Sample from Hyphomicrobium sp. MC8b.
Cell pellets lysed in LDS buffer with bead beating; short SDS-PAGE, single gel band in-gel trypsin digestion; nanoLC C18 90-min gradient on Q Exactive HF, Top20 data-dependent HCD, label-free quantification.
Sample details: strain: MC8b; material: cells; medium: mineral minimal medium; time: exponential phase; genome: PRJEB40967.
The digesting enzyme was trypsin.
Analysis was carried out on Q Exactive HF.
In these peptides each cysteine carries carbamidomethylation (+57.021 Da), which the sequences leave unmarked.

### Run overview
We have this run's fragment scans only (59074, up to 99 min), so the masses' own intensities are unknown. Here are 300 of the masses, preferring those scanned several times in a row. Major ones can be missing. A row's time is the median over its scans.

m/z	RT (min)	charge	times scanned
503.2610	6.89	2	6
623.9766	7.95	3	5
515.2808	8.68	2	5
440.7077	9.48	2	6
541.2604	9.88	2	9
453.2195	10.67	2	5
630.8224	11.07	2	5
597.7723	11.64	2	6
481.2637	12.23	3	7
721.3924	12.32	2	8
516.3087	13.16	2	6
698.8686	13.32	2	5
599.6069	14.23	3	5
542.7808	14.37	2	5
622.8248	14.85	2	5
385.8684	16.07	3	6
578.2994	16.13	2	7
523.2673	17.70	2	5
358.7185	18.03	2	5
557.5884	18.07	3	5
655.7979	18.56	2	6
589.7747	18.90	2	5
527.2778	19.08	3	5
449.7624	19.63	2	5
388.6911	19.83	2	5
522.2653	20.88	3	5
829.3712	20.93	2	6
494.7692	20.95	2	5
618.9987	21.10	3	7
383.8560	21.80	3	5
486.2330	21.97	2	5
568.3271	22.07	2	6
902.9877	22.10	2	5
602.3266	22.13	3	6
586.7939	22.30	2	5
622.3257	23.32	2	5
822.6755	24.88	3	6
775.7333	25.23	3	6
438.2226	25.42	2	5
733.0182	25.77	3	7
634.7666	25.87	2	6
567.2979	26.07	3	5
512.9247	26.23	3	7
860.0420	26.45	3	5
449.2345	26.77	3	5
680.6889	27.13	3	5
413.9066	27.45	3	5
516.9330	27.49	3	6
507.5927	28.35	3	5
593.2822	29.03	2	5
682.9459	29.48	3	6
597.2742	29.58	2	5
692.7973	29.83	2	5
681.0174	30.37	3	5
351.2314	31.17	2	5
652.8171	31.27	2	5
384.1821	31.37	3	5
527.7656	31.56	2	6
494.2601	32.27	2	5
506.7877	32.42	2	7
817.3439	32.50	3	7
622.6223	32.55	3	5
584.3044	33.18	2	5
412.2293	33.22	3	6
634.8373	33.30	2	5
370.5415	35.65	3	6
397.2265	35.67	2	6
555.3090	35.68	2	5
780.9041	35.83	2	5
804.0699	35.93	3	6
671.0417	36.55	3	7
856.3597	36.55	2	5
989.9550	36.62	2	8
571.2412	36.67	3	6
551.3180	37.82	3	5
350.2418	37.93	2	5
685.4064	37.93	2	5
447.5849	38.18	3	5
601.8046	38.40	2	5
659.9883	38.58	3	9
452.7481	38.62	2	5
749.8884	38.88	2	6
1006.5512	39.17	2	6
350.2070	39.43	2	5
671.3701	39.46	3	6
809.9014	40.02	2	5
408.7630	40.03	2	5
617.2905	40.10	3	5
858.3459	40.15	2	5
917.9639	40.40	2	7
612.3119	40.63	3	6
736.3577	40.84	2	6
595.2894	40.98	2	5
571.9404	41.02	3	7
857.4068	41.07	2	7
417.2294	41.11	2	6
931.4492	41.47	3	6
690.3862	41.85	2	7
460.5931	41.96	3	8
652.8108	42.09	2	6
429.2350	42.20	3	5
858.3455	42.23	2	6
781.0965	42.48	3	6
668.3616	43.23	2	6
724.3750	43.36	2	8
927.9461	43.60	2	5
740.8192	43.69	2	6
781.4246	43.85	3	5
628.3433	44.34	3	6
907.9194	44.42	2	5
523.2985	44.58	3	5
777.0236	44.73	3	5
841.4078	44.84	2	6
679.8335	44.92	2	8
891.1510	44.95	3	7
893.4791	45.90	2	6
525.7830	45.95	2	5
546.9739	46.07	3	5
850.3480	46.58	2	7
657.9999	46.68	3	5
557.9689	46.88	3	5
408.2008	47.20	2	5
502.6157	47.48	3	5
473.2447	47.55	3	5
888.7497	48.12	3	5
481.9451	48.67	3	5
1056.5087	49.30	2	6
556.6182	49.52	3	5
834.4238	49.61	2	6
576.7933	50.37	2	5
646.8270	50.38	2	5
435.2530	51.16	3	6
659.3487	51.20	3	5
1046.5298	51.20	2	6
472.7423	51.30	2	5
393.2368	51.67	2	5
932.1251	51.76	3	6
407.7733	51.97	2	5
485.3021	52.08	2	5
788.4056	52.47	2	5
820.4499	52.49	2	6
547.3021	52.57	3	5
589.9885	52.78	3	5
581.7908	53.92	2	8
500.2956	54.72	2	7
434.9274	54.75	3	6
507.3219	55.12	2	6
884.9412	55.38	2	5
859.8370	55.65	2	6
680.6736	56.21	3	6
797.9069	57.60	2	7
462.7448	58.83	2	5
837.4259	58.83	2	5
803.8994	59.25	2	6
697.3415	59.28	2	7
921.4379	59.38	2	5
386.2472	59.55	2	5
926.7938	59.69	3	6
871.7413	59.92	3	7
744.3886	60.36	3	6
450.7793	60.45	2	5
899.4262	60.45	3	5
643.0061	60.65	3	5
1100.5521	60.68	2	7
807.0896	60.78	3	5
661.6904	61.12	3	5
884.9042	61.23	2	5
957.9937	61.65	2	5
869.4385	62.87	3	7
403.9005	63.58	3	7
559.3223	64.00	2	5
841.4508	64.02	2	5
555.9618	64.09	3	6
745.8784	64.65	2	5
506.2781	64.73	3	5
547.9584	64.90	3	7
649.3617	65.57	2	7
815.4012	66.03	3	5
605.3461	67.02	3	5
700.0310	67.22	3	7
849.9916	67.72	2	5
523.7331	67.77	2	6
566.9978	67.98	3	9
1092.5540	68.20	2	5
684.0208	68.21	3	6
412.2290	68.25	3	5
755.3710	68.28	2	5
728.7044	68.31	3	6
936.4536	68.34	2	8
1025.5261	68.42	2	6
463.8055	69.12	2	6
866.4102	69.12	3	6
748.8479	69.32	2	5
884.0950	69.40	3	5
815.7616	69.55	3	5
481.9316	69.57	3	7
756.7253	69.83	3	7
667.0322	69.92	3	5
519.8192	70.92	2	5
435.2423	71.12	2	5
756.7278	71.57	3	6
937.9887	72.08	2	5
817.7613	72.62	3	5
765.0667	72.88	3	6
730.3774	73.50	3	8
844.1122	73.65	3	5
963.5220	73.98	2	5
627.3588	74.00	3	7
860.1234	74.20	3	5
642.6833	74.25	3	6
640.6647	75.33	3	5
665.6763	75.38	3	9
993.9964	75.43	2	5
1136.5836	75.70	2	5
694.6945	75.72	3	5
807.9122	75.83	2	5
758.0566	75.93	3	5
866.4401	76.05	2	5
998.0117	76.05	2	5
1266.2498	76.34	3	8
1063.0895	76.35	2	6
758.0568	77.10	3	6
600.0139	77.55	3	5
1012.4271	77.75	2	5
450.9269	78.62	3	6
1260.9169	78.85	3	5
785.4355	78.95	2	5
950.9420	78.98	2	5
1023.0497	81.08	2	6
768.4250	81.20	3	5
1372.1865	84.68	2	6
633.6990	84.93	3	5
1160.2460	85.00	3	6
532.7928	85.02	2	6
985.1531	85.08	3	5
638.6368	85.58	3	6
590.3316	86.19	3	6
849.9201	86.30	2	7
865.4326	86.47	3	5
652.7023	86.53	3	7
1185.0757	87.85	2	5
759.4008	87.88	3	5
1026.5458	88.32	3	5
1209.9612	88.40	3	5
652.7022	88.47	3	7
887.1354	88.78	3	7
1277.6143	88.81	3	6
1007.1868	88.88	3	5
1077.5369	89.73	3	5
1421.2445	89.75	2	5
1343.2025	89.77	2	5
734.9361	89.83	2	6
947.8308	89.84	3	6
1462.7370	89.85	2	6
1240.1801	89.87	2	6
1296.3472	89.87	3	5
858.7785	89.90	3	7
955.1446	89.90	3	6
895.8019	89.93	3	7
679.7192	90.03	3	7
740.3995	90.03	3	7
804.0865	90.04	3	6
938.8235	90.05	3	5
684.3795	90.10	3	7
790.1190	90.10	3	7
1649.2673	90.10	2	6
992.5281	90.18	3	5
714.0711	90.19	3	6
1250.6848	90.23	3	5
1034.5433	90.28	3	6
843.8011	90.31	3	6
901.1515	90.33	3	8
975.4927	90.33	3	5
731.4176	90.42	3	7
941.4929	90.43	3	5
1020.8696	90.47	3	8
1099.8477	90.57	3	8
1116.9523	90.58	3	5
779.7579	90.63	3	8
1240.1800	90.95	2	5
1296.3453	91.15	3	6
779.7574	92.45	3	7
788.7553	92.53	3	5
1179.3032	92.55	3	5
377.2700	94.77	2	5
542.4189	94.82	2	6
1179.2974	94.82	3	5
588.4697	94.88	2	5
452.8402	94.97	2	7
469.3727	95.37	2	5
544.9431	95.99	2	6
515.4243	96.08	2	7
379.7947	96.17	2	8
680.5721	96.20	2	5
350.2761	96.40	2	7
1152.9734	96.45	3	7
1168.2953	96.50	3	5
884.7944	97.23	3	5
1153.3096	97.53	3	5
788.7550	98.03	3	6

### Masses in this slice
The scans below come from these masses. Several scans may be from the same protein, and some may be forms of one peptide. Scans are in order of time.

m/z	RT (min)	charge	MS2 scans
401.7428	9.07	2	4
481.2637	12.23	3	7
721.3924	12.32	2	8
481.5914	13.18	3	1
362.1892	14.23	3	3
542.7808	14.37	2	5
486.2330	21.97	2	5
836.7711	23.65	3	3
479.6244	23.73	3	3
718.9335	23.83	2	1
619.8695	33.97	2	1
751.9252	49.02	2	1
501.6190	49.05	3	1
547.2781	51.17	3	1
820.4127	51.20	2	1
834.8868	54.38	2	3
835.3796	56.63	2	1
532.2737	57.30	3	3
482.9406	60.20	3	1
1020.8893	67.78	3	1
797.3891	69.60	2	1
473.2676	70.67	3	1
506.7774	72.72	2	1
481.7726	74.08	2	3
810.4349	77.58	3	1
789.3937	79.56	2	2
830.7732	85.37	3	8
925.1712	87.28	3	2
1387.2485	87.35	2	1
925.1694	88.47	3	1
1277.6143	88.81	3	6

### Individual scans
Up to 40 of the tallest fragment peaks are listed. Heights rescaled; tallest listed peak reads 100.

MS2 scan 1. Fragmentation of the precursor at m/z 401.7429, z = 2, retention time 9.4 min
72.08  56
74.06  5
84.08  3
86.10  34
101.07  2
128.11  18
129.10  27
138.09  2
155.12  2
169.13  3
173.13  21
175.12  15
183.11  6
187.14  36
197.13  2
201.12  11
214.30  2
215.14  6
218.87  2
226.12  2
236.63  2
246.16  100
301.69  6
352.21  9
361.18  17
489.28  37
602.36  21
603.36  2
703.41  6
Matches:
  VTIKDAR - 99%
Protein: 5,6,7,8-tetrahydromethanopterin hydro-lyase (HYPDE_31273, N0B337, Hyphomicrobium denitrificans)
Peak assignments: imm. V 72.08, imm. T 74.06, imm. K-NH3 84.08, imm. L/I 86.10, a(2) 173.13, y(1) 175.12, b(2)-H2O 183.11, TI-CO internal 187.14, TI-H2O internal 197.13, b(2) 201.12, TI internal 215.14, y(4)-NH3^2+ 236.63, y(2) 246.16, y(5)^2+ 301.69, y(6)^2+ 352.21, y(3) 361.18, y(4) 489.28, y(5) 602.36, y(6) 703.41

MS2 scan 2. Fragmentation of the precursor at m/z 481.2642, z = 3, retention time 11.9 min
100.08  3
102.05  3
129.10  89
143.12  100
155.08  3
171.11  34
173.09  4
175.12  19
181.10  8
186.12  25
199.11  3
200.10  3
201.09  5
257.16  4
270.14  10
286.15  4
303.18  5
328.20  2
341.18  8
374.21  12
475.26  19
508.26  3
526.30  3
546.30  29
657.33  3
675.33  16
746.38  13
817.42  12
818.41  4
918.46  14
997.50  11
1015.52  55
Matches:
  AVAGKPTAAEATAQR - 99%
Protein: 5,6,7,8-tetrahydromethanopterin hydro-lyase (HYPDE_31273, N0B337, Hyphomicrobium denitrificans)
Peak assignments: imm. E 102.05, a(2) 143.12, TA-H2O internal 155.08, b(2) 171.11, TA internal 173.09, y(1) 175.12, PT-H2O internal 181.10, GK internal 186.12, PT internal 199.11, AQ internal 200.10, AE internal 201.09, AGK internal 257.16, PTA internal 270.14, y(2)-NH3 286.15, y(2) 303.18, PTAA internal 341.18, y(3) 374.21, y(4) 475.26, y(10)^2+ 508.26, y(5) 546.30, y(6)-H2O 657.33, y(7) 746.38, y(8) 817.42, y(9) 918.46, y(10)-H2O 997.50, y(10) 1015.52

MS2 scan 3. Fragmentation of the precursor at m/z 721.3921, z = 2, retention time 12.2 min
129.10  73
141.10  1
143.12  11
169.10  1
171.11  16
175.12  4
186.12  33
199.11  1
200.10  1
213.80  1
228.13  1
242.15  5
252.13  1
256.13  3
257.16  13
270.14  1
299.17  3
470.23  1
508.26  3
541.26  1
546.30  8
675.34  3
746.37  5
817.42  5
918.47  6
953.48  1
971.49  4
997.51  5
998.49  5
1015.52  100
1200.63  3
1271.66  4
Same neutral mass as scan 2, at another charge and at about the same time. Shared peaks include that scan's b(2), y(1), y(5), y(7), y(8), y(9), y(10) and y(10)^2+.
Matches:
  AVAGKPTAAEATAQR - 99%
Protein: 5,6,7,8-tetrahydromethanopterin hydro-lyase (HYPDE_31273, N0B337, Hyphomicrobium denitrificans)
Peak assignments: a(2) 143.12, b(2) 171.11, y(1) 175.12, GK internal 186.12, PT internal 199.11, AQ internal 200.10, VAG internal 228.13, b(3) 242.15, PTA-H2O internal 252.13, AGK internal 257.16, PTA internal 270.14, b(4) 299.17, PTAAE internal 470.23, y(10)^2+ 508.26, PTAAEA internal 541.26, y(5) 546.30, y(6) 675.34, y(7) 746.37, y(8) 817.42, y(9) 918.47, y(10)-H2O 997.51, y(10)-NH3 998.49, y(10) 1015.52, y(12) 1200.63, y(13) 1271.66

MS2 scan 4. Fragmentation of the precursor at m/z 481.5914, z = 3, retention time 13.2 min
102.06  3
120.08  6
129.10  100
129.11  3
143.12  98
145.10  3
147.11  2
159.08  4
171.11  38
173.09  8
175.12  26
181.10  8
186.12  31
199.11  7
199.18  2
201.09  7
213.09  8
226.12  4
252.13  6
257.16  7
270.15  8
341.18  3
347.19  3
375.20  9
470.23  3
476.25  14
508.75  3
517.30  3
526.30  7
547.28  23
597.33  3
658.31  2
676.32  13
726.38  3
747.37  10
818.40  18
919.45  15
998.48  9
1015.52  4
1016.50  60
Relative to scan 2, the neutral mass is about 0.98 Da heavier. The peaks in common include scan 2's b(2) and y(1). Moved by the same mass: scan 2's y(3) to 375.20, y(4) to 476.25, y(5) to 547.28, y(7) to 747.37, y(8) to 818.40.
Matches:
  AVAGKPTAAEATAQ(+0.98)R - 98%
Protein: 5,6,7,8-tetrahydromethanopterin hydro-lyase (HYPDE_31273, N0B337, Hyphomicrobium denitrificans)
Peak assignments: imm. E 102.06, imm. R 129.11, a(2) 143.12, TA-CO internal 145.10, b(2) 171.11, TA internal 173.09, y(1) 175.12, PT-H2O internal 181.10, GK internal 186.12, PT internal 199.11, AE internal 201.09, PTA-H2O internal 252.13, AGK internal 257.16, PTA internal 270.15, PTAA internal 341.18, y(3) 375.20, PTAAE internal 470.23, y(4) 476.25, y(10)^2+ 508.75, y(5) 547.28, y(6)-H2O 658.31, y(6) 676.32, y(7) 747.37, y(8) 818.40, y(9) 919.45, y(10)-H2O 998.48, y(10) 1016.50

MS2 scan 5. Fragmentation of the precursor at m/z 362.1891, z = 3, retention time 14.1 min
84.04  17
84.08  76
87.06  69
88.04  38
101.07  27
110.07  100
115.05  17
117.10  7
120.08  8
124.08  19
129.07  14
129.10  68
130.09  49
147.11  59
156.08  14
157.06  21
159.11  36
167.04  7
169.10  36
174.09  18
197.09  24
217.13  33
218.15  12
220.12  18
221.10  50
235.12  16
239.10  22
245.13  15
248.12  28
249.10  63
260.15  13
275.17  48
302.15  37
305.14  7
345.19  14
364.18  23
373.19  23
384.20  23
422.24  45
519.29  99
Matches:
  NSVQHPFGAK - 99%
Protein: 5,6,7,8-tetrahydromethanopterin hydro-lyase (HYPDE_31273, N0B337, Hyphomicrobium denitrificans)
Peak assignments: imm. Q-NH3 84.04, imm. K-NH3 84.08, a(1) 87.06, imm. Q 101.07, imm. H 110.07, imm. F 120.08, GA internal 129.07, y(1)-H2O 129.10, y(1)-NH3 130.09, y(1) 147.11, a(2) 174.09, PF-CO internal 217.13, y(2) 218.15, HP internal 235.12, PF internal 245.13, y(5)^2+ 260.15, y(3) 275.17, PFG internal 302.15, PFGA internal 373.19, y(7)-NH3^2+ 384.20, y(4) 422.24, y(5) 519.29

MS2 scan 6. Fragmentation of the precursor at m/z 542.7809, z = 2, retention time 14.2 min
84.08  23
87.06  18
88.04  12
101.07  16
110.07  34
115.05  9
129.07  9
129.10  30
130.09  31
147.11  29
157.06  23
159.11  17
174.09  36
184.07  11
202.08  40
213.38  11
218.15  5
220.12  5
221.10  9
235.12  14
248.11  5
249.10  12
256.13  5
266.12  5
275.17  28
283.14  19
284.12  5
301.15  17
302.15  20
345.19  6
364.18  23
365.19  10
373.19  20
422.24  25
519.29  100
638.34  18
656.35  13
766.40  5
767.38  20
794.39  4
Same neutral mass as scan 5, at another charge and at about the same time. The peaks in common include that scan's y(1), y(2), y(3), y(4) and y(5).
Matches:
  NSVQHPFGAK - 99%
Protein: 5,6,7,8-tetrahydromethanopterin hydro-lyase (HYPDE_31273, N0B337, Hyphomicrobium denitrificans)
Peak assignments: imm. K-NH3 84.08, a(1) 87.06, imm. Q 101.07, imm. H 110.07, GA internal 129.07, y(1)-H2O 129.10, y(1)-NH3 130.09, y(1) 147.11, a(2) 174.09, b(2)-H2O 184.07, b(2) 202.08, y(2) 218.15, HP internal 235.12, y(3) 275.17, b(3)-H2O 283.14, b(3)-NH3 284.12, b(3) 301.15, PFG internal 302.15, PFGA internal 373.19, y(4) 422.24, y(5) 519.29, y(6) 656.35, y(7)-NH3 767.38

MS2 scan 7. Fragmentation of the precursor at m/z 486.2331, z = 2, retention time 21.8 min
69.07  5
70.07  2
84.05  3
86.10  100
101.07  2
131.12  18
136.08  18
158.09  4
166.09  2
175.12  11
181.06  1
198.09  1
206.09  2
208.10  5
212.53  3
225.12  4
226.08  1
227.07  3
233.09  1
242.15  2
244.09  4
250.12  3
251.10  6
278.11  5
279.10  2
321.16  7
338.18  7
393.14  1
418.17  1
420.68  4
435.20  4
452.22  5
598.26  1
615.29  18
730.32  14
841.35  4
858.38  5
Matches:
  IQDYNYR - 99%
Protein: 5,6,7,8-tetrahydromethanopterin hydro-lyase (HYPDE_31273, N0B337, Hyphomicrobium denitrificans)
Peak assignments: imm. Q-NH3 84.05, imm. L/I 86.10, imm. Q 101.07, imm. Y 136.08, y(1)-NH3 158.09, y(1) 175.12, b(2)-NH3 225.12, b(2) 242.15, QD internal 244.09, YN-CO internal 250.12, DY-CO internal 251.10, YN internal 278.11, DY internal 279.10, y(2)-NH3 321.16, y(2) 338.18, DYN internal 393.14, y(6)-H2O^2+ 420.68, y(3)-NH3 435.20, y(3) 452.22, y(4)-NH3 598.26, y(4) 615.29, y(5) 730.32, y(6)-NH3 841.35, y(6) 858.38

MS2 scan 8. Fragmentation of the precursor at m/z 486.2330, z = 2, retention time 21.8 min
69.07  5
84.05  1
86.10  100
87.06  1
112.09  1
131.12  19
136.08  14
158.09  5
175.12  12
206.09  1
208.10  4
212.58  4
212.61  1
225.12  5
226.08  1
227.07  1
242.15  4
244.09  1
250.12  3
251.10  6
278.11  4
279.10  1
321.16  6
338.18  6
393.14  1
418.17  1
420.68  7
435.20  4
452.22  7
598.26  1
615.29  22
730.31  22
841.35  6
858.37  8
The same precursor as scan 7 and at about the same time. Shared peaks include that scan's b(2), y(1), y(2), y(3), y(4), y(5) and y(6).
Matches:
  IQDYNYR - 99%
Protein: 5,6,7,8-tetrahydromethanopterin hydro-lyase (HYPDE_31273, N0B337, Hyphomicrobium denitrificans)
Peak assignments: imm. Q-NH3 84.05, imm. L/I 86.10, imm. N 87.06, imm. R-NH3 112.09, imm. Y 136.08, y(1)-NH3 158.09, y(1) 175.12, b(2)-NH3 225.12, b(2) 242.15, QD internal 244.09, YN-CO internal 250.12, DY-CO internal 251.10, YN internal 278.11, DY internal 279.10, y(2)-NH3 321.16, y(2) 338.18, DYN internal 393.14, y(6)-H2O^2+ 420.68, y(3)-NH3 435.20, y(3) 452.22, y(4)-NH3 598.26, y(4) 615.29, y(5) 730.31, y(6)-NH3 841.35, y(6) 858.37

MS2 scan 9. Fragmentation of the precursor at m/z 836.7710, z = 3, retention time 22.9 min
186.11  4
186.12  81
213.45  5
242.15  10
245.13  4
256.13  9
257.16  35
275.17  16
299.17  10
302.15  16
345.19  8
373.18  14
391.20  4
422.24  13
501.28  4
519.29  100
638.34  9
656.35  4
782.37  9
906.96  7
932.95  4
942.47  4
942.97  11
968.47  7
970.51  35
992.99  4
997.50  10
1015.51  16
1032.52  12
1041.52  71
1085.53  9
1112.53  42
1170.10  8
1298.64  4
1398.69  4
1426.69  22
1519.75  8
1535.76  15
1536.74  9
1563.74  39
Against scan 3, this peptide measures about 1066.52 Da heavier. The peaks in common include scan 3's b(3) and b(4). Shifted by that mass, divided by the ion's charge: scan 3's y(10)^2+ to 1041.52 (y(20)^2+ here).
Matches:
  AVAGKPTAAEATAQRN(+0.98)SVQHPFGAK - 55%
  AVAGKPTAAEATAQRNSVQ(+0.98)HPFGAK - 30%
  AVAGKPTAAEATAQ(+0.98)RNSVQHPFGAK - 10%
Positional isomers that this scan does not fully resolve.
Protein: 5,6,7,8-tetrahydromethanopterin hydro-lyase (HYPDE_31273, N0B337, Hyphomicrobium denitrificans)
Peak assignments (best match): GK internal 186.12, b(3) 242.15, PF internal 245.13, y(3)-H2O 257.16, y(3) 275.17, b(4) 299.17, PFG internal 302.15, PFGA internal 373.18, y(4) 422.24, y(5) 519.29, y(6) 656.35, y(17)^2+ 906.96, y(18)^2+ 942.47, y(9) 970.51, y(19)^2+ 992.99, y(20)-H2O^2+ 1032.52, y(20)^2+ 1041.52, y(10) 1085.53

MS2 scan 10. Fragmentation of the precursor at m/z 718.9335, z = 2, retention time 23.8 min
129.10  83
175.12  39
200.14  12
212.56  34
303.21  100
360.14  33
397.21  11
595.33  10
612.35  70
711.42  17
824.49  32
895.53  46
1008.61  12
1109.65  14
Matches:
  AKQTLALVPPDKR - 99%
Protein: Thioredoxin (SAMN04488557_3476, A0A1I7NTU3, Hyphomicrobium facile)
Peak assignments: y(1) 175.12, b(2) 200.14, y(2) 303.21, y(5)-NH3 595.33, y(5) 612.35, y(6) 711.42, y(7) 824.49, y(8) 895.53, y(9) 1008.61, y(10) 1109.65

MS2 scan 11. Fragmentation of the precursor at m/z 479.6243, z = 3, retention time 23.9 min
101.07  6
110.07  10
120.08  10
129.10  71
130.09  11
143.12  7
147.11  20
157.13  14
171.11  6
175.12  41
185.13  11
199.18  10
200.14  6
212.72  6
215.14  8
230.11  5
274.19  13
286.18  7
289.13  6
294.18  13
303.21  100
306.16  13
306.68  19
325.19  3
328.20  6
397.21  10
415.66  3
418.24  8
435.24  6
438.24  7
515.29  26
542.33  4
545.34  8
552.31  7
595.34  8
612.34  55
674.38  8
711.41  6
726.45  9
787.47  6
The same neutral mass as scan 10, in a different charge state and at about the same time. The peaks in common include scan 10's b(2), y(1), y(2), y(5) and y(6).
Matches:
  AKQTLALVPPDKR - 99%
Protein: Thioredoxin (SAMN04488557_3476, A0A1I7NTU3, Hyphomicrobium facile)
Peak assignments: imm. Q 101.07, LA-CO internal 157.13, y(1) 175.12, LA internal 185.13, b(2) 200.14, TL internal 215.14, QT internal 230.11, VPP internal 294.18, y(2) 303.21, y(5)^2+ 306.68, b(3) 328.20, y(3) 418.24, PPDK internal 438.24, y(4) 515.29, b(5) 542.33, y(5) 612.34, y(6) 711.41, b(7) 726.45

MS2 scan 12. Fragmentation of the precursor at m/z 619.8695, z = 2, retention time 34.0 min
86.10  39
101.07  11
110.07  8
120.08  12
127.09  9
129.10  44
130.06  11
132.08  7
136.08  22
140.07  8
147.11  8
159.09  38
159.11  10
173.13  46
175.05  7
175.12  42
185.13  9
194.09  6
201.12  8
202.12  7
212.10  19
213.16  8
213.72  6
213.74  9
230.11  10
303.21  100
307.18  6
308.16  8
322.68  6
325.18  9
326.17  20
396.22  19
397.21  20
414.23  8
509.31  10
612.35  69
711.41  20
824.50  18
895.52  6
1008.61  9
Matches:
  QTLALVPPDKR picked at isotope +1 - 99%
Protein: Thioredoxin (SAMN04488557_3476, A0A1I7NTU3, Hyphomicrobium facile)
Peak assignments: imm. L/I 86.10, a(1) 101.07, y(1) 175.12, LA internal 185.13, a(2) 202.12, b(2)-H2O 212.10, LV internal 213.16, b(2) 230.11, y(2) 303.21, b(3)-H2O 325.18, b(3)-NH3 326.17, b(4)-H2O 396.22, b(4)-NH3 397.21, b(4) 414.23, b(5)-H2O 509.31, y(5) 612.35, y(6) 711.41, y(7) 824.50

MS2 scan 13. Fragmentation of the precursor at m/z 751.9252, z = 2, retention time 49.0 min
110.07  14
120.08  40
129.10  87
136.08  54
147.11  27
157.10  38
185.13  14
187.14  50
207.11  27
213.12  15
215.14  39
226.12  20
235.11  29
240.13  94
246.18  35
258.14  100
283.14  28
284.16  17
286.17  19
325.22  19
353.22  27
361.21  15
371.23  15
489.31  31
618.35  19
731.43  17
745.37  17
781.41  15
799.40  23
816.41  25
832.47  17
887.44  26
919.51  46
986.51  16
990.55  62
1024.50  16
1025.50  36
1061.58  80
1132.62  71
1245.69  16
Matches:
  GVTLAAASTLEKDVK - 99%
Peak assignments: a(2) 129.10, y(1) 147.11, b(2) 157.10, LA internal 185.13, TL-CO internal 187.14, TL internal 215.14, b(3)-H2O 240.13, y(2) 246.18, b(3) 258.14, TLA internal 286.17, b(4)-H2O 353.22, y(3) 361.21, b(4) 371.23, y(4) 489.31, y(5) 618.35, y(6) 731.43, y(7) 832.47, y(8) 919.51, y(9) 990.55, y(10) 1061.58, y(11) 1132.62

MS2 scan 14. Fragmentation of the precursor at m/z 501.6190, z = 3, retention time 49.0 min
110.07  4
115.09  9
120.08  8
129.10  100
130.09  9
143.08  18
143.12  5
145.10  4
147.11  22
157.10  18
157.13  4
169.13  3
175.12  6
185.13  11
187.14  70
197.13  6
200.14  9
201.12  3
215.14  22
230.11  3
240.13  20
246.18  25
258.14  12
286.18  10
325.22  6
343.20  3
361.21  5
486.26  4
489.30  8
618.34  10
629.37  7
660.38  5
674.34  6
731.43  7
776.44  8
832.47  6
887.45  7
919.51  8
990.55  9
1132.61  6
The same neutral mass as scan 13, at another charge and at about the same time. Recurring here: scan 13's y(3), y(4), y(5), y(6), y(7), y(8), y(9) and y(11).
Matches:
  GVTLAAASTLEKDVK - 99%
Peak assignments: AA-CO internal 115.09, a(2) 129.10, y(1)-NH3 130.09, AA internal 143.08, y(1) 147.11, b(2) 157.10, LA-CO internal 157.13, LA internal 185.13, TL-CO internal 187.14, TL-H2O internal 197.13, VT internal 201.12, TL internal 215.14, AAS internal 230.11, b(3)-H2O 240.13, y(2) 246.18, b(3) 258.14, TLA internal 286.18, y(3)-H2O 343.20, y(3) 361.21, LEKD internal 486.26, y(4) 489.30, y(5) 618.34, y(6) 731.43, y(7) 832.47, y(8) 919.51, y(9) 990.55, y(11) 1132.61

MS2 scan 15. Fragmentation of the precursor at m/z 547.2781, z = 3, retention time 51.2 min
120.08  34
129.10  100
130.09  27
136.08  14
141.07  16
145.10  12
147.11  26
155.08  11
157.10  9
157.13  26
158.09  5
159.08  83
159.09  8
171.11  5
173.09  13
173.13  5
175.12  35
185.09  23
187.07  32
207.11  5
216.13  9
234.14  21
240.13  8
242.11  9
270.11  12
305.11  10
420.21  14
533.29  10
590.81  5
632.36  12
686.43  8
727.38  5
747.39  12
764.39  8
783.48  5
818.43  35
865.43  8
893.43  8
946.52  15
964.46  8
Matches:
  DATTASFKADVLDASK - 99%
Protein: Thioredoxin (SAMN04488557_3476, A0A1I7NTU3, Hyphomicrobium facile)
Peak assignments: imm. F 120.08, y(1)-H2O 129.10, y(1)-NH3 130.09, AT-CO internal 145.10, y(1) 147.11, AT-H2O internal 155.08, a(2) 159.08, AT internal 173.09, b(2) 187.07, y(2)-H2O 216.13, y(2) 234.14, b(3)-H2O 270.11, y(4) 420.21, y(5) 533.29, y(11)^2+ 590.81, y(6) 632.36, y(14)^2+ 727.38, y(7) 747.39, y(8) 818.43, b(9) 893.43, y(9) 946.52

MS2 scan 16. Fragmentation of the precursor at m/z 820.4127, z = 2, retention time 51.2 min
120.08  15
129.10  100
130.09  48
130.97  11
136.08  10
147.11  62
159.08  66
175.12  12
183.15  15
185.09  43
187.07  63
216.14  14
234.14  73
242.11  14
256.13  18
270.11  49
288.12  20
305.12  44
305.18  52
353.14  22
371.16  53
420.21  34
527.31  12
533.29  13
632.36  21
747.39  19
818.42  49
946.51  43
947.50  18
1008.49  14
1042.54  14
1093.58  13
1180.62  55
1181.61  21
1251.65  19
The same neutral mass as scan 15, in a different charge state and at about the same time. Shared peaks include scan 15's y(1), y(2), y(4), y(5), y(6), y(7), y(8) and y(9).
Matches:
  DATTASFKADVLDASK - 99%
Protein: Thioredoxin (SAMN04488557_3476, A0A1I7NTU3, Hyphomicrobium facile)
Peak assignments: imm. F 120.08, y(1)-H2O 129.10, y(1)-NH3 130.09, y(1) 147.11, a(2) 159.08, b(2) 187.07, y(2)-H2O 216.14, y(2) 234.14, b(3)-H2O 270.11, b(3) 288.12, y(3) 305.18, b(4)-H2O 371.16, y(4) 420.21, y(5) 533.29, y(6) 632.36, y(7) 747.39, y(8) 818.42, y(9) 946.51, y(10) 1093.58, y(11) 1180.62, y(12) 1251.65

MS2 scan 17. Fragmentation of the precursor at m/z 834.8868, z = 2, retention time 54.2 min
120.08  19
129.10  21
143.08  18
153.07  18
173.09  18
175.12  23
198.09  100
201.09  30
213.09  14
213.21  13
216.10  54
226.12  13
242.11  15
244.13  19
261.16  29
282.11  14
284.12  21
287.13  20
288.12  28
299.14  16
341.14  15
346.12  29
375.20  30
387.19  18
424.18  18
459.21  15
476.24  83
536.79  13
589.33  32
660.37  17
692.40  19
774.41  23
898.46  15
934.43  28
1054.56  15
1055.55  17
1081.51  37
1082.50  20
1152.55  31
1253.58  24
Matches:
  GSAAETAFCNALTNNK - 99%
Protein: 5,6,7,8-tetrahydromethanopterin hydro-lyase (HYPDE_31273, N0B337, Hyphomicrobium denitrificans)
Peak assignments: imm. F 120.08, y(1)-H2O 129.10, AA internal 143.08, TA internal 173.09, b(3)-H2O 198.09, AE internal 201.09, b(3) 216.10, y(2)-NH3 244.13, y(2) 261.16, b(4) 287.13, CNA internal 346.12, y(3) 375.20, y(4) 476.24, y(5) 589.33, y(6) 660.37, y(7) 774.41, y(8) 934.43, y(9) 1081.51, y(10) 1152.55, y(11) 1253.58

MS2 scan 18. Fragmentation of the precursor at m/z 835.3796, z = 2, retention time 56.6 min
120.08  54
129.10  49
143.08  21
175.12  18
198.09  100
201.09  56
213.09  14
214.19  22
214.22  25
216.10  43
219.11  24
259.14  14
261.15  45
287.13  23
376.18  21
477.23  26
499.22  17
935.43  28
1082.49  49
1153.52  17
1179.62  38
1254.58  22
Relative to scan 17, the neutral mass is about 0.99 Da heavier. The peaks in common include scan 17's b(3), b(4) and y(2). Moved by the same mass: that scan's y(3) to 376.18, y(4) to 477.23, y(8) to 935.43, y(9) to 1082.49, y(10) to 1153.52.
Matches:
  GSAAETAFCNALTN(+0.98)NK - 95%
Protein: 5,6,7,8-tetrahydromethanopterin hydro-lyase (HYPDE_31273, N0B337, Hyphomicrobium denitrificans)
Peak assignments: imm. F 120.08, y(1)-H2O 129.10, AA internal 143.08, b(3)-H2O 198.09, AE internal 201.09, b(3) 216.10, AF internal 219.11, a(4) 259.14, y(2) 261.15, b(4) 287.13, y(3) 376.18, y(4) 477.23, b(6)-H2O 499.22, y(8) 935.43, y(9) 1082.49, y(10) 1153.52, y(11) 1254.58

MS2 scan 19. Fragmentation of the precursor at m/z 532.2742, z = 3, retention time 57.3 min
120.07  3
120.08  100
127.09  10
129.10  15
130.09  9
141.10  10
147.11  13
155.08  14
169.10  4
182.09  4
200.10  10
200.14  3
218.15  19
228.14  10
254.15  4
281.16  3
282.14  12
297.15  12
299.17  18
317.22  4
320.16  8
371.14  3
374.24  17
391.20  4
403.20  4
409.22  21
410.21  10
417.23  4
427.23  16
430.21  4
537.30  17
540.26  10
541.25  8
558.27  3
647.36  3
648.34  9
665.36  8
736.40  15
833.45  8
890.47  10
Matches:
  QAVQMFGPAQYGVAK - 99%
Protein: 5,6,7,8-tetrahydromethanopterin hydro-lyase (HYPDE_31273, N0B337, Hyphomicrobium denitrificans)
Peak assignments: imm. F 120.08, GP-CO internal 127.09, y(1)-H2O 129.10, y(1)-NH3 130.09, PA-CO internal 141.10, y(1) 147.11, GP internal 155.08, PA internal 169.10, b(2)-H2O 182.09, b(2) 200.10, y(2)-H2O 200.14, y(2) 218.15, VQ internal 228.14, b(3)-H2O 281.16, b(3)-NH3 282.14, PAQ internal 297.15, b(3) 299.17, y(3) 317.22, YGV internal 320.16, y(4) 374.24, YGVA internal 391.20, b(4)-H2O 409.22, b(4)-NH3 410.21, y(8)^2+ 417.23, b(4) 427.23, AVQM internal 430.21, y(5) 537.30, b(5)-H2O 540.26, b(5)-NH3 541.25, b(5) 558.27, y(6)-NH3 648.34, y(6) 665.36, y(7) 736.40, y(8) 833.45, y(9) 890.47

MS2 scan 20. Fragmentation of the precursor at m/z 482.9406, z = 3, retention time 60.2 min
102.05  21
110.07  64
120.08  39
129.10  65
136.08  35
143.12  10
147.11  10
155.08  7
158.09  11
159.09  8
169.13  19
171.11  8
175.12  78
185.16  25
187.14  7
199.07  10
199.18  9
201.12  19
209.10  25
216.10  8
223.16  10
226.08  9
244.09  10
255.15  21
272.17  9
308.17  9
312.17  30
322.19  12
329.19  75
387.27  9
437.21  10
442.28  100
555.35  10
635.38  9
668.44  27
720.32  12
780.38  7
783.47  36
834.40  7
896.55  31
Matches:
  NEVAHIDLIIGPR - 99%
Protein: 5,6,7,8-tetrahydromethanopterin hydro-lyase (HYPDE_31273, N0B337, Hyphomicrobium denitrificans)
Peak assignments: imm. E 102.05, imm. H 110.07, VA-CO internal 143.12, GP internal 155.08, y(1)-NH3 158.09, VA internal 171.11, y(1) 175.12, AH internal 209.10, a(2) 216.10, b(2)-H2O 226.08, b(2) 244.09, y(2)-NH3 255.15, y(2) 272.17, VAH internal 308.17, y(3)-NH3 312.17, AHI internal 322.19, y(3) 329.19, EVAH internal 437.21, y(4) 442.28, y(5) 555.35, y(6) 668.44, y(7) 783.47, y(8) 896.55

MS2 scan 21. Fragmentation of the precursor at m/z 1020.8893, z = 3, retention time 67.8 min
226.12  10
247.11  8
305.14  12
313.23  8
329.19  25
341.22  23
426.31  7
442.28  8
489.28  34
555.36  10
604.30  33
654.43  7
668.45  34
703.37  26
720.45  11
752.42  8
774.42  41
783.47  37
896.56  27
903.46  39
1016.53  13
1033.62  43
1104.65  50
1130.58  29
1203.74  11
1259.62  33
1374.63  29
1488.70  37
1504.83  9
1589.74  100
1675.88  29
Relative to scan 20, this peptide measures about 1613.85 Da heavier. The peaks in common include that scan's y(3), y(4), y(6), y(7) and y(8).
Matches:
  AKINKVM(+15.99)VGESLVGDGNEVAHIDLIIGPR - 99%
Protein: 5,6,7,8-tetrahydromethanopterin hydro-lyase (HYPDE_31273, N0B337, Hyphomicrobium denitrificans)
Peak assignments: VM(+15.99) internal 247.11, b(3) 313.23, y(3) 329.19, y(4) 442.28, b(5) 555.36, b(6) 654.43, y(6) 668.45, y(14)^2+ 752.42, y(7) 783.47, y(8) 896.56, y(9) 1033.62, y(10) 1104.65, y(22)^2+ 1130.58, y(11) 1203.74, y(16) 1675.88

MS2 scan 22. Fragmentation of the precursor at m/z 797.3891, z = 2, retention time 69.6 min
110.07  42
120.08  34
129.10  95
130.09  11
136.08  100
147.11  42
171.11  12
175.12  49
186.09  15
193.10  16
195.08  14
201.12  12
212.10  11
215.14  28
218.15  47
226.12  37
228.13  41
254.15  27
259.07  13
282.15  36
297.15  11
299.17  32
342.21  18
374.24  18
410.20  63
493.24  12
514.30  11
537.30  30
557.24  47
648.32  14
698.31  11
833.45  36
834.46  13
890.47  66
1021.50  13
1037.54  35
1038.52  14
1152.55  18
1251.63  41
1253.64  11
Against scan 19, the neutral mass is about 1.04 Da lighter. Shared peaks include that scan's y(1), y(2), y(4), y(5), y(8) and y(9). Shifted by that mass: that scan's b(5) to 557.24.
Matches:
  (-17.03)-QAVQM(+15.99)FGPAQYGVAK - 99%
Protein: 5,6,7,8-tetrahydromethanopterin hydro-lyase (HYPDE_31273, N0B337, Hyphomicrobium denitrificans)
Peak assignments: imm. F 120.08, y(1)-H2O 129.10, y(1)-NH3 130.09, imm. Y 136.08, y(1) 147.11, AV internal 171.11, y(2)-NH3 201.12, y(2) 218.15, GPA internal 226.12, VQ internal 228.13, a(3) 254.15, b(3) 282.15, PAQ internal 297.15, AVQ internal 299.17, y(4) 374.24, b(4) 410.20, b(5)-CH4SO 493.24, y(5) 537.30, b(5) 557.24, y(8) 833.45, y(9) 890.47, y(10) 1037.54

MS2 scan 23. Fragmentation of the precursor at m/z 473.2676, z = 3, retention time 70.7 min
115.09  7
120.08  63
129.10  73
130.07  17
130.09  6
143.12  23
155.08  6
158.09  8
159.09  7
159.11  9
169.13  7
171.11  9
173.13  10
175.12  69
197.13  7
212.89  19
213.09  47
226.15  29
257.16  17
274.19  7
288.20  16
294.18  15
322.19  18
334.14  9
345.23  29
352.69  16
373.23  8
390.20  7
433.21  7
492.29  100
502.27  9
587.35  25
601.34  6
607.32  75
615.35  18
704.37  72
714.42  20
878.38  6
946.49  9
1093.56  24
Matches:
  VPKFELPDFAVR - 99%
Protein: Nucleoside-diphosphate-sugar epimerase (SAMN04488557_1598, A0A1I7NCP7, Hyphomicrobium facile)
Peak assignments: imm. F 120.08, AV-CO internal 143.12, y(1)-NH3 158.09, a(2) 169.13, AV internal 171.11, y(1) 175.12, b(2) 197.13, PD internal 213.09, PK internal 226.15, y(2)-NH3 257.16, y(2) 274.19, DFA internal 334.14, y(3) 345.23, y(6)^2+ 352.69, PKF internal 373.23, FEL internal 390.20, DFAV internal 433.21, y(4) 492.29, PKFE internal 502.27, b(5) 601.34, y(5) 607.32, y(6) 704.37, b(6) 714.42, y(8) 946.49, y(9) 1093.56

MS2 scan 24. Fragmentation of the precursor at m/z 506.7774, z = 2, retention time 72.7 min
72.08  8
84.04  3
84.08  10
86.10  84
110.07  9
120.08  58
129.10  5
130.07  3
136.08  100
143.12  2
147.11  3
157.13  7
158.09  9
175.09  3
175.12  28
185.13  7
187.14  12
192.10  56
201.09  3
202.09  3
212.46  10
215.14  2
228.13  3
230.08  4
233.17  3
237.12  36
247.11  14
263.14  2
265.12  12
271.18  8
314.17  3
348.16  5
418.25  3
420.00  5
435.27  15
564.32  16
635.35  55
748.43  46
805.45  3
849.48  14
Matches:
  YTIAEFLR - 99%
Protein: Nucleoside-diphosphate-sugar epimerase (SAMN04488557_1598, A0A1I7NCP7, Hyphomicrobium facile)
Peak assignments: imm. E-H2O 84.04, imm. L/I 86.10, imm. F 120.08, imm. Y 136.08, IA-CO internal 157.13, y(1)-NH3 158.09, y(1) 175.12, IA internal 185.13, TI-CO internal 187.14, AE internal 201.09, TI internal 215.14, a(2) 237.12, b(2)-H2O 247.11, b(2) 265.12, y(2)-NH3 271.18, IAE internal 314.17, AEF internal 348.16, y(3)-NH3 418.25, y(3) 435.27, y(4) 564.32, y(5) 635.35, y(6) 748.43, y(7) 849.48

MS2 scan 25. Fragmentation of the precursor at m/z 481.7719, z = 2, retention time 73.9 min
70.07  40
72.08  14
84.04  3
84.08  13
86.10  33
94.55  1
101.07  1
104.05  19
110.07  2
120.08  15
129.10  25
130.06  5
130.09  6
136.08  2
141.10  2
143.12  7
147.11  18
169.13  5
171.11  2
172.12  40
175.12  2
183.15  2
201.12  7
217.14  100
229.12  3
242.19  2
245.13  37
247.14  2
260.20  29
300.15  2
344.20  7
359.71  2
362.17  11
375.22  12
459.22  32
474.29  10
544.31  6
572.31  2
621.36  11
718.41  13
Matches: no reliable match

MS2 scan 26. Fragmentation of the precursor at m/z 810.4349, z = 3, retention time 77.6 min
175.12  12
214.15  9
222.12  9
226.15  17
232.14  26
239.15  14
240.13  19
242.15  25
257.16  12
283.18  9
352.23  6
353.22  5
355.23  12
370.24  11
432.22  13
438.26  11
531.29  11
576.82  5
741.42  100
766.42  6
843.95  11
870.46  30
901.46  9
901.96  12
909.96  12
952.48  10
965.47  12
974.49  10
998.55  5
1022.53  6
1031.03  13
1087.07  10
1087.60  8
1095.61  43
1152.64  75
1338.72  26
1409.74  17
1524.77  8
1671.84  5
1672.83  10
Matches: not identified

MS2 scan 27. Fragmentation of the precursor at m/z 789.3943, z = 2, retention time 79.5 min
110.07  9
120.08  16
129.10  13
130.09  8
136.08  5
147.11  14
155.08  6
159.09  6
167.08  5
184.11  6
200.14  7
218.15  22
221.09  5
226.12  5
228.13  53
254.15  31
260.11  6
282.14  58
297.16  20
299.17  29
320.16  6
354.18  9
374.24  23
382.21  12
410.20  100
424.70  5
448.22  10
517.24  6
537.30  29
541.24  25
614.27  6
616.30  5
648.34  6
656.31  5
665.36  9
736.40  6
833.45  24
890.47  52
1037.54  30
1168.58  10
Compared with scan 22, the neutral mass is about 15.99 Da lighter. Recurring here: scan 22's b(4), y(1), y(2), y(4), y(5), y(8), y(9) and y(10). Moved by the same mass: scan 22's b(5) to 541.24.
Matches:
  (-17.03)-QAVQMFGPAQYGVAK - 99%
Protein: 5,6,7,8-tetrahydromethanopterin hydro-lyase (HYPDE_31273, N0B337, Hyphomicrobium denitrificans)
Peak assignments: imm. F 120.08, y(1)-H2O 129.10, y(1)-NH3 130.09, imm. Y 136.08, y(1) 147.11, a(2) 155.08, y(2)-H2O 200.14, y(2) 218.15, YG internal 221.09, GPA internal 226.12, VQ internal 228.13, a(3) 254.15, QM internal 260.11, b(3) 282.14, PAQ internal 297.16, AVQ internal 299.17, YGV internal 320.16, GPAQ internal 354.18, y(4) 374.24, a(4) 382.21, b(4) 410.20, QYGV internal 448.22, PAQYG internal 517.24, y(5) 537.30, b(5) 541.24, y(6)-NH3 648.34, y(6) 665.36, y(7) 736.40, y(8) 833.45, y(9) 890.47, y(10) 1037.54, y(11) 1168.58

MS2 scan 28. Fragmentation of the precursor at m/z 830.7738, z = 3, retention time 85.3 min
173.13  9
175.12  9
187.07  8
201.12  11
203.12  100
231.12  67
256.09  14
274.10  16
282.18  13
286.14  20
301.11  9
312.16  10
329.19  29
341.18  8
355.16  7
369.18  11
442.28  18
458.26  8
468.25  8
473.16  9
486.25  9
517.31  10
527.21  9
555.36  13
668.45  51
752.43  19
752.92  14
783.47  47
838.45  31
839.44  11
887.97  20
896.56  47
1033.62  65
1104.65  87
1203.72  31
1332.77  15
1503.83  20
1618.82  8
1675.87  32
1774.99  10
Against scan 20, the neutral mass is about 1043.50 Da heavier. The peaks in common include scan 20's y(1), y(3), y(4), y(5), y(6), y(7) and y(8).
Matches:
  VMVGESLVGDGNEVAHIDLIIGPR - 99%
Protein: 5,6,7,8-tetrahydromethanopterin hydro-lyase (HYPDE_31273, N0B337, Hyphomicrobium denitrificans)
Peak assignments: SL-CO internal 173.13, y(1) 175.12, GE internal 187.07, SL internal 201.12, a(2) 203.12, b(2) 231.12, GES-H2O internal 256.09, GES internal 274.10, VGE internal 286.14, GNE internal 301.11, y(3)-NH3 312.16, y(3) 329.19, y(4) 442.28, y(9)^2+ 517.31, y(5) 555.36, y(6) 668.45, y(7) 783.47, y(16)^2+ 838.45, y(17)^2+ 887.97, y(8) 896.56, y(9) 1033.62, y(10) 1104.65, y(11) 1203.72, y(12) 1332.77, y(14) 1503.83, y(16) 1675.87

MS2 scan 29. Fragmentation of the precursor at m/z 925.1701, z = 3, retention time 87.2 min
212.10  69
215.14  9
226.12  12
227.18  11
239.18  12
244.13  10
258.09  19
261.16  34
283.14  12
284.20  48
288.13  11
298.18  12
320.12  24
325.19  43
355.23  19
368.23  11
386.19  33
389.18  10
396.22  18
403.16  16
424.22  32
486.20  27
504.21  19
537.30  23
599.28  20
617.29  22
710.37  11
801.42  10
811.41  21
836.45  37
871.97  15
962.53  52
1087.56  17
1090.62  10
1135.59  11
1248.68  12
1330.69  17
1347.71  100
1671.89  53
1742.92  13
Matches:
  DGFTTLLAVIAPNLPCKPNTILYNK - 90%
Protein: 5,6,7,8-tetrahydromethanopterin hydro-lyase (HYPDE_31273, N0B337, Hyphomicrobium denitrificans)
Peak assignments: PN internal 212.10, TL internal 215.14, LL internal 227.18, y(2)-NH3 244.13, PC internal 258.09, y(2) 261.16, APN internal 283.14, LAV internal 284.20, b(3) 320.12, PNL internal 325.19, AVIA internal 355.23, PCK internal 386.19, IAPN internal 396.22, b(4)-H2O 403.16, y(3) 424.22, b(5)-H2O 504.21, y(4) 537.30, b(6)-H2O 617.29, PNLPCK internal 710.37, b(8)-H2O 801.42, y(14)^2+ 836.45, y(15)^2+ 871.97, y(8) 962.53, y(9) 1090.62, y(11)-NH3 1330.69, y(11) 1347.71, y(14) 1671.89, y(15) 1742.92

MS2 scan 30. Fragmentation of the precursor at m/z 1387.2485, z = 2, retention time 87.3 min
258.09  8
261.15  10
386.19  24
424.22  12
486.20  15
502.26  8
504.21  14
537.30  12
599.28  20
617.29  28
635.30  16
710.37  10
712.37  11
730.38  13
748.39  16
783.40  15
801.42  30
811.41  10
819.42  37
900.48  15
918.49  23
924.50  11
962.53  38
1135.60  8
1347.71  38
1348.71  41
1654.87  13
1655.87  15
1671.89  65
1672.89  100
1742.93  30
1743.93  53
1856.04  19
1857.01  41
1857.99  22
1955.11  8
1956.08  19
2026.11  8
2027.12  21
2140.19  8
The same neutral mass as scan 29, in a different charge state and at about the same time. Shared peaks include scan 29's y(2), y(3), y(4), y(8), y(11), y(14) and y(15).
Matches:
  DGFTTLLAVIAPNLPCKPNTILYNK - 90%
Protein: 5,6,7,8-tetrahydromethanopterin hydro-lyase (HYPDE_31273, N0B337, Hyphomicrobium denitrificans)
Peak assignments: PC internal 258.09, y(2) 261.15, PCK internal 386.19, y(3) 424.22, b(5)-H2O 504.21, y(4) 537.30, b(6)-H2O 617.29, b(6) 635.30, PNLPCK internal 710.37, b(7)-H2O 730.38, b(7) 748.39, b(8)-H2O 801.42, b(8) 819.42, b(9)-H2O 900.48, b(9) 918.49, y(8) 962.53, y(11) 1347.71, y(11) isotope 1348.71, y(14)-NH3 1654.87, y(14)-NH3 isotope 1655.87, y(14) 1671.89, y(14) isotope 1672.89, y(15) 1742.93, y(15) isotope 1743.93, y(18) 2026.11

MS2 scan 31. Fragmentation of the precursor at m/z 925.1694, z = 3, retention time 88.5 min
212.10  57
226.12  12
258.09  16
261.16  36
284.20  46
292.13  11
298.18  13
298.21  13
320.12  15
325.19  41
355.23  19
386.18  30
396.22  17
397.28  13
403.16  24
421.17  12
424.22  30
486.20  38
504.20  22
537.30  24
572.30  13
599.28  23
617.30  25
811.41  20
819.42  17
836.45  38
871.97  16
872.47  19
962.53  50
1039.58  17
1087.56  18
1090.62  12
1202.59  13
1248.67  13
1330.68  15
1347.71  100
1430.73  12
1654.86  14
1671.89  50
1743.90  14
The same precursor as scan 29. The peaks in common include scan 29's y(3), y(4), y(8), y(9), y(11), y(14), y(14)^2+ and y(15)^2+.
Matches:
  DGFTTLLAVIAPNLPCKPNTILYNK - 90%
Protein: 5,6,7,8-tetrahydromethanopterin hydro-lyase (HYPDE_31273, N0B337, Hyphomicrobium denitrificans)
Peak assignments: PN internal 212.10, PC internal 258.09, y(2) 261.16, LAV internal 284.20, a(3) 292.13, LLA internal 298.21, b(3) 320.12, PNL internal 325.19, AVIA internal 355.23, PCK internal 386.18, IAPN internal 396.22, LLAV internal 397.28, b(4)-H2O 403.16, b(4) 421.17, y(3) 424.22, b(5)-H2O 504.20, y(4) 537.30, b(6)-H2O 617.30, b(8) 819.42, y(14)^2+ 836.45, y(15)^2+ 871.97, y(15)^2+ isotope 872.47, y(8) 962.53, y(9) 1090.62, b(23)-NH3^2+ 1248.67, y(11)-NH3 1330.68, y(11) 1347.71, y(14)-NH3 1654.86, y(14) 1671.89

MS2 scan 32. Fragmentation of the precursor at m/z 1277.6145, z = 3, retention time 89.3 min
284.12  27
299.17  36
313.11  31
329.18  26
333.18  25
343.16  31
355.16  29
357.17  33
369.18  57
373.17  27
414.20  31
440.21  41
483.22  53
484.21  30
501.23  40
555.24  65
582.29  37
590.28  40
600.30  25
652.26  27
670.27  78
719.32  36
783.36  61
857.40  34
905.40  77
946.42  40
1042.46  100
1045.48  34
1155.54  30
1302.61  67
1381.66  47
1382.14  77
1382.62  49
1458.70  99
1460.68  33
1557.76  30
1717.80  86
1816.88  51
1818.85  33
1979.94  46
Matches:
  AVQDSVAEGVIPAAEADDIYVCVGVFIHWEAADDAK - 99%
Protein: 5,6,7,8-tetrahydromethanopterin hydro-lyase (HYPDE_31273, N0B337, Hyphomicrobium denitrificans)
Peak assignments: b(3) 299.17, y(3) 333.18, VQD internal 343.16, VAEG internal 357.17, PAAE internal 369.18, DSVA internal 373.17, b(4) 414.20, PAAEA internal 440.21, b(5)-H2O 483.22, b(5)-NH3 484.21, b(5) 501.23, PAAEAD internal 555.24, b(6)-H2O 582.29, y(6) 590.28, b(6) 600.30, y(7) 719.32, b(8)-NH3 783.36, b(9) 857.40, y(8) 905.40, y(9) 1042.46, y(10) 1155.54, y(11) 1302.61, y(13) 1458.70, y(14) 1557.76, y(15) 1717.80, y(16) 1816.88, y(17) 1979.94

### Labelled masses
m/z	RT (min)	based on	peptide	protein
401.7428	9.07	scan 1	VTIKDAR	5,6,7,8-tetrahydromethanopterin hydro-lyase (N0B337)
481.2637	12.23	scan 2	AVAGKPTAAEATAQR	5,6,7,8-tetrahydromethanopterin hydro-lyase (N0B337)
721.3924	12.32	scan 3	AVAGKPTAAEATAQR	5,6,7,8-tetrahydromethanopterin hydro-lyase (N0B337)
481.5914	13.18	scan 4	AVAGKPTAAEATAQ(+0.98)R	5,6,7,8-tetrahydromethanopterin hydro-lyase (N0B337)
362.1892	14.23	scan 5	NSVQHPFGAK	5,6,7,8-tetrahydromethanopterin hydro-lyase (N0B337)
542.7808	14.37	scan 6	NSVQHPFGAK	5,6,7,8-tetrahydromethanopterin hydro-lyase (N0B337)
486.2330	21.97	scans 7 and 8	IQDYNYR	5,6,7,8-tetrahydromethanopterin hydro-lyase (N0B337)
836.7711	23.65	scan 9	AVAGKPTAAEATAQRN(+0.98)SVQHPFGAK (site uncertain)	5,6,7,8-tetrahydromethanopterin hydro-lyase (N0B337)
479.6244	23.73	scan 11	AKQTLALVPPDKR	Thioredoxin (A0A1I7NTU3)
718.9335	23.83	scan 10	AKQTLALVPPDKR	Thioredoxin (A0A1I7NTU3)
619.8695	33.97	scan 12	QTLALVPPDKR picked at isotope +1	Thioredoxin (A0A1I7NTU3)
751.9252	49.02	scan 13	GVTLAAASTLEKDVK	-
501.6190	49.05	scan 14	GVTLAAASTLEKDVK	-
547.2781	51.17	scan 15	DATTASFKADVLDASK	Thioredoxin (A0A1I7NTU3)
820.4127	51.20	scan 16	DATTASFKADVLDASK	Thioredoxin (A0A1I7NTU3)
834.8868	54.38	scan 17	GSAAETAFCNALTNNK	5,6,7,8-tetrahydromethanopterin hydro-lyase (N0B337)
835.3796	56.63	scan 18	GSAAETAFCNALTN(+0.98)NK	5,6,7,8-tetrahydromethanopterin hydro-lyase (N0B337)
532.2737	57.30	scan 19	QAVQMFGPAQYGVAK	5,6,7,8-tetrahydromethanopterin hydro-lyase (N0B337)
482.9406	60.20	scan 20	NEVAHIDLIIGPR	5,6,7,8-tetrahydromethanopterin hydro-lyase (N0B337)
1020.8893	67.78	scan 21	AKINKVM(+15.99)VGESLVGDGNEVAHIDLIIGPR	5,6,7,8-tetrahydromethanopterin hydro-lyase (N0B337)
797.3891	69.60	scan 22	(-17.03)-QAVQM(+15.99)FGPAQYGVAK	5,6,7,8-tetrahydromethanopterin hydro-lyase (N0B337)
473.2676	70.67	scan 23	VPKFELPDFAVR	Nucleoside-diphosphate-sugar epimerase (A0A1I7NCP7)
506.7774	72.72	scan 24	YTIAEFLR	Nucleoside-diphosphate-sugar epimerase (A0A1I7NCP7)
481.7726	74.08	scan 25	unknown	-
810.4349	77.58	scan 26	unknown	-
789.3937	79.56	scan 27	(-17.03)-QAVQMFGPAQYGVAK	5,6,7,8-tetrahydromethanopterin hydro-lyase (N0B337)
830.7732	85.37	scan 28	VMVGESLVGDGNEVAHIDLIIGPR	5,6,7,8-tetrahydromethanopterin hydro-lyase (N0B337)
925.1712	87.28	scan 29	DGFTTLLAVIAPNLPCKPNTILYNK	5,6,7,8-tetrahydromethanopterin hydro-lyase (N0B337)
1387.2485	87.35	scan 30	DGFTTLLAVIAPNLPCKPNTILYNK	5,6,7,8-tetrahydromethanopterin hydro-lyase (N0B337)
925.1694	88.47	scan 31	DGFTTLLAVIAPNLPCKPNTILYNK	5,6,7,8-tetrahydromethanopterin hydro-lyase (N0B337)
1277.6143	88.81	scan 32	AVQDSVAEGVIPAAEADDIYVCVGVFIHWEAADDAK	5,6,7,8-tetrahydromethanopterin hydro-lyase (N0B337)

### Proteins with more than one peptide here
- Scans 1, 2, 3, 4, 5, 6, 7, 8, 9, 17, 18, 19, 20, 21, 22, 27, 28, 29, 30, 31 and 32: 12 peptides of 5,6,7,8-tetrahydromethanopterin hydro-lyase (HYPDE_31273, N0B337, Hyphomicrobium denitrificans). These scans cover residues 2-136 and 145-169 of its 170 residues.
- Scans 10, 11, 12, 15 and 16: 3 peptides of Thioredoxin (SAMN04488557_3476, A0A1I7NTU3, Hyphomicrobium facile). These scans cover residues 20-35 and 184-196 of its 303 residues.
- Scans 23 and 24: 2 peptides of Nucleoside-diphosphate-sugar epimerase (SAMN04488557_1598, A0A1I7NCP7, Hyphomicrobium facile). These scans cover residues 19-26 and 276-287 of its 342 residues.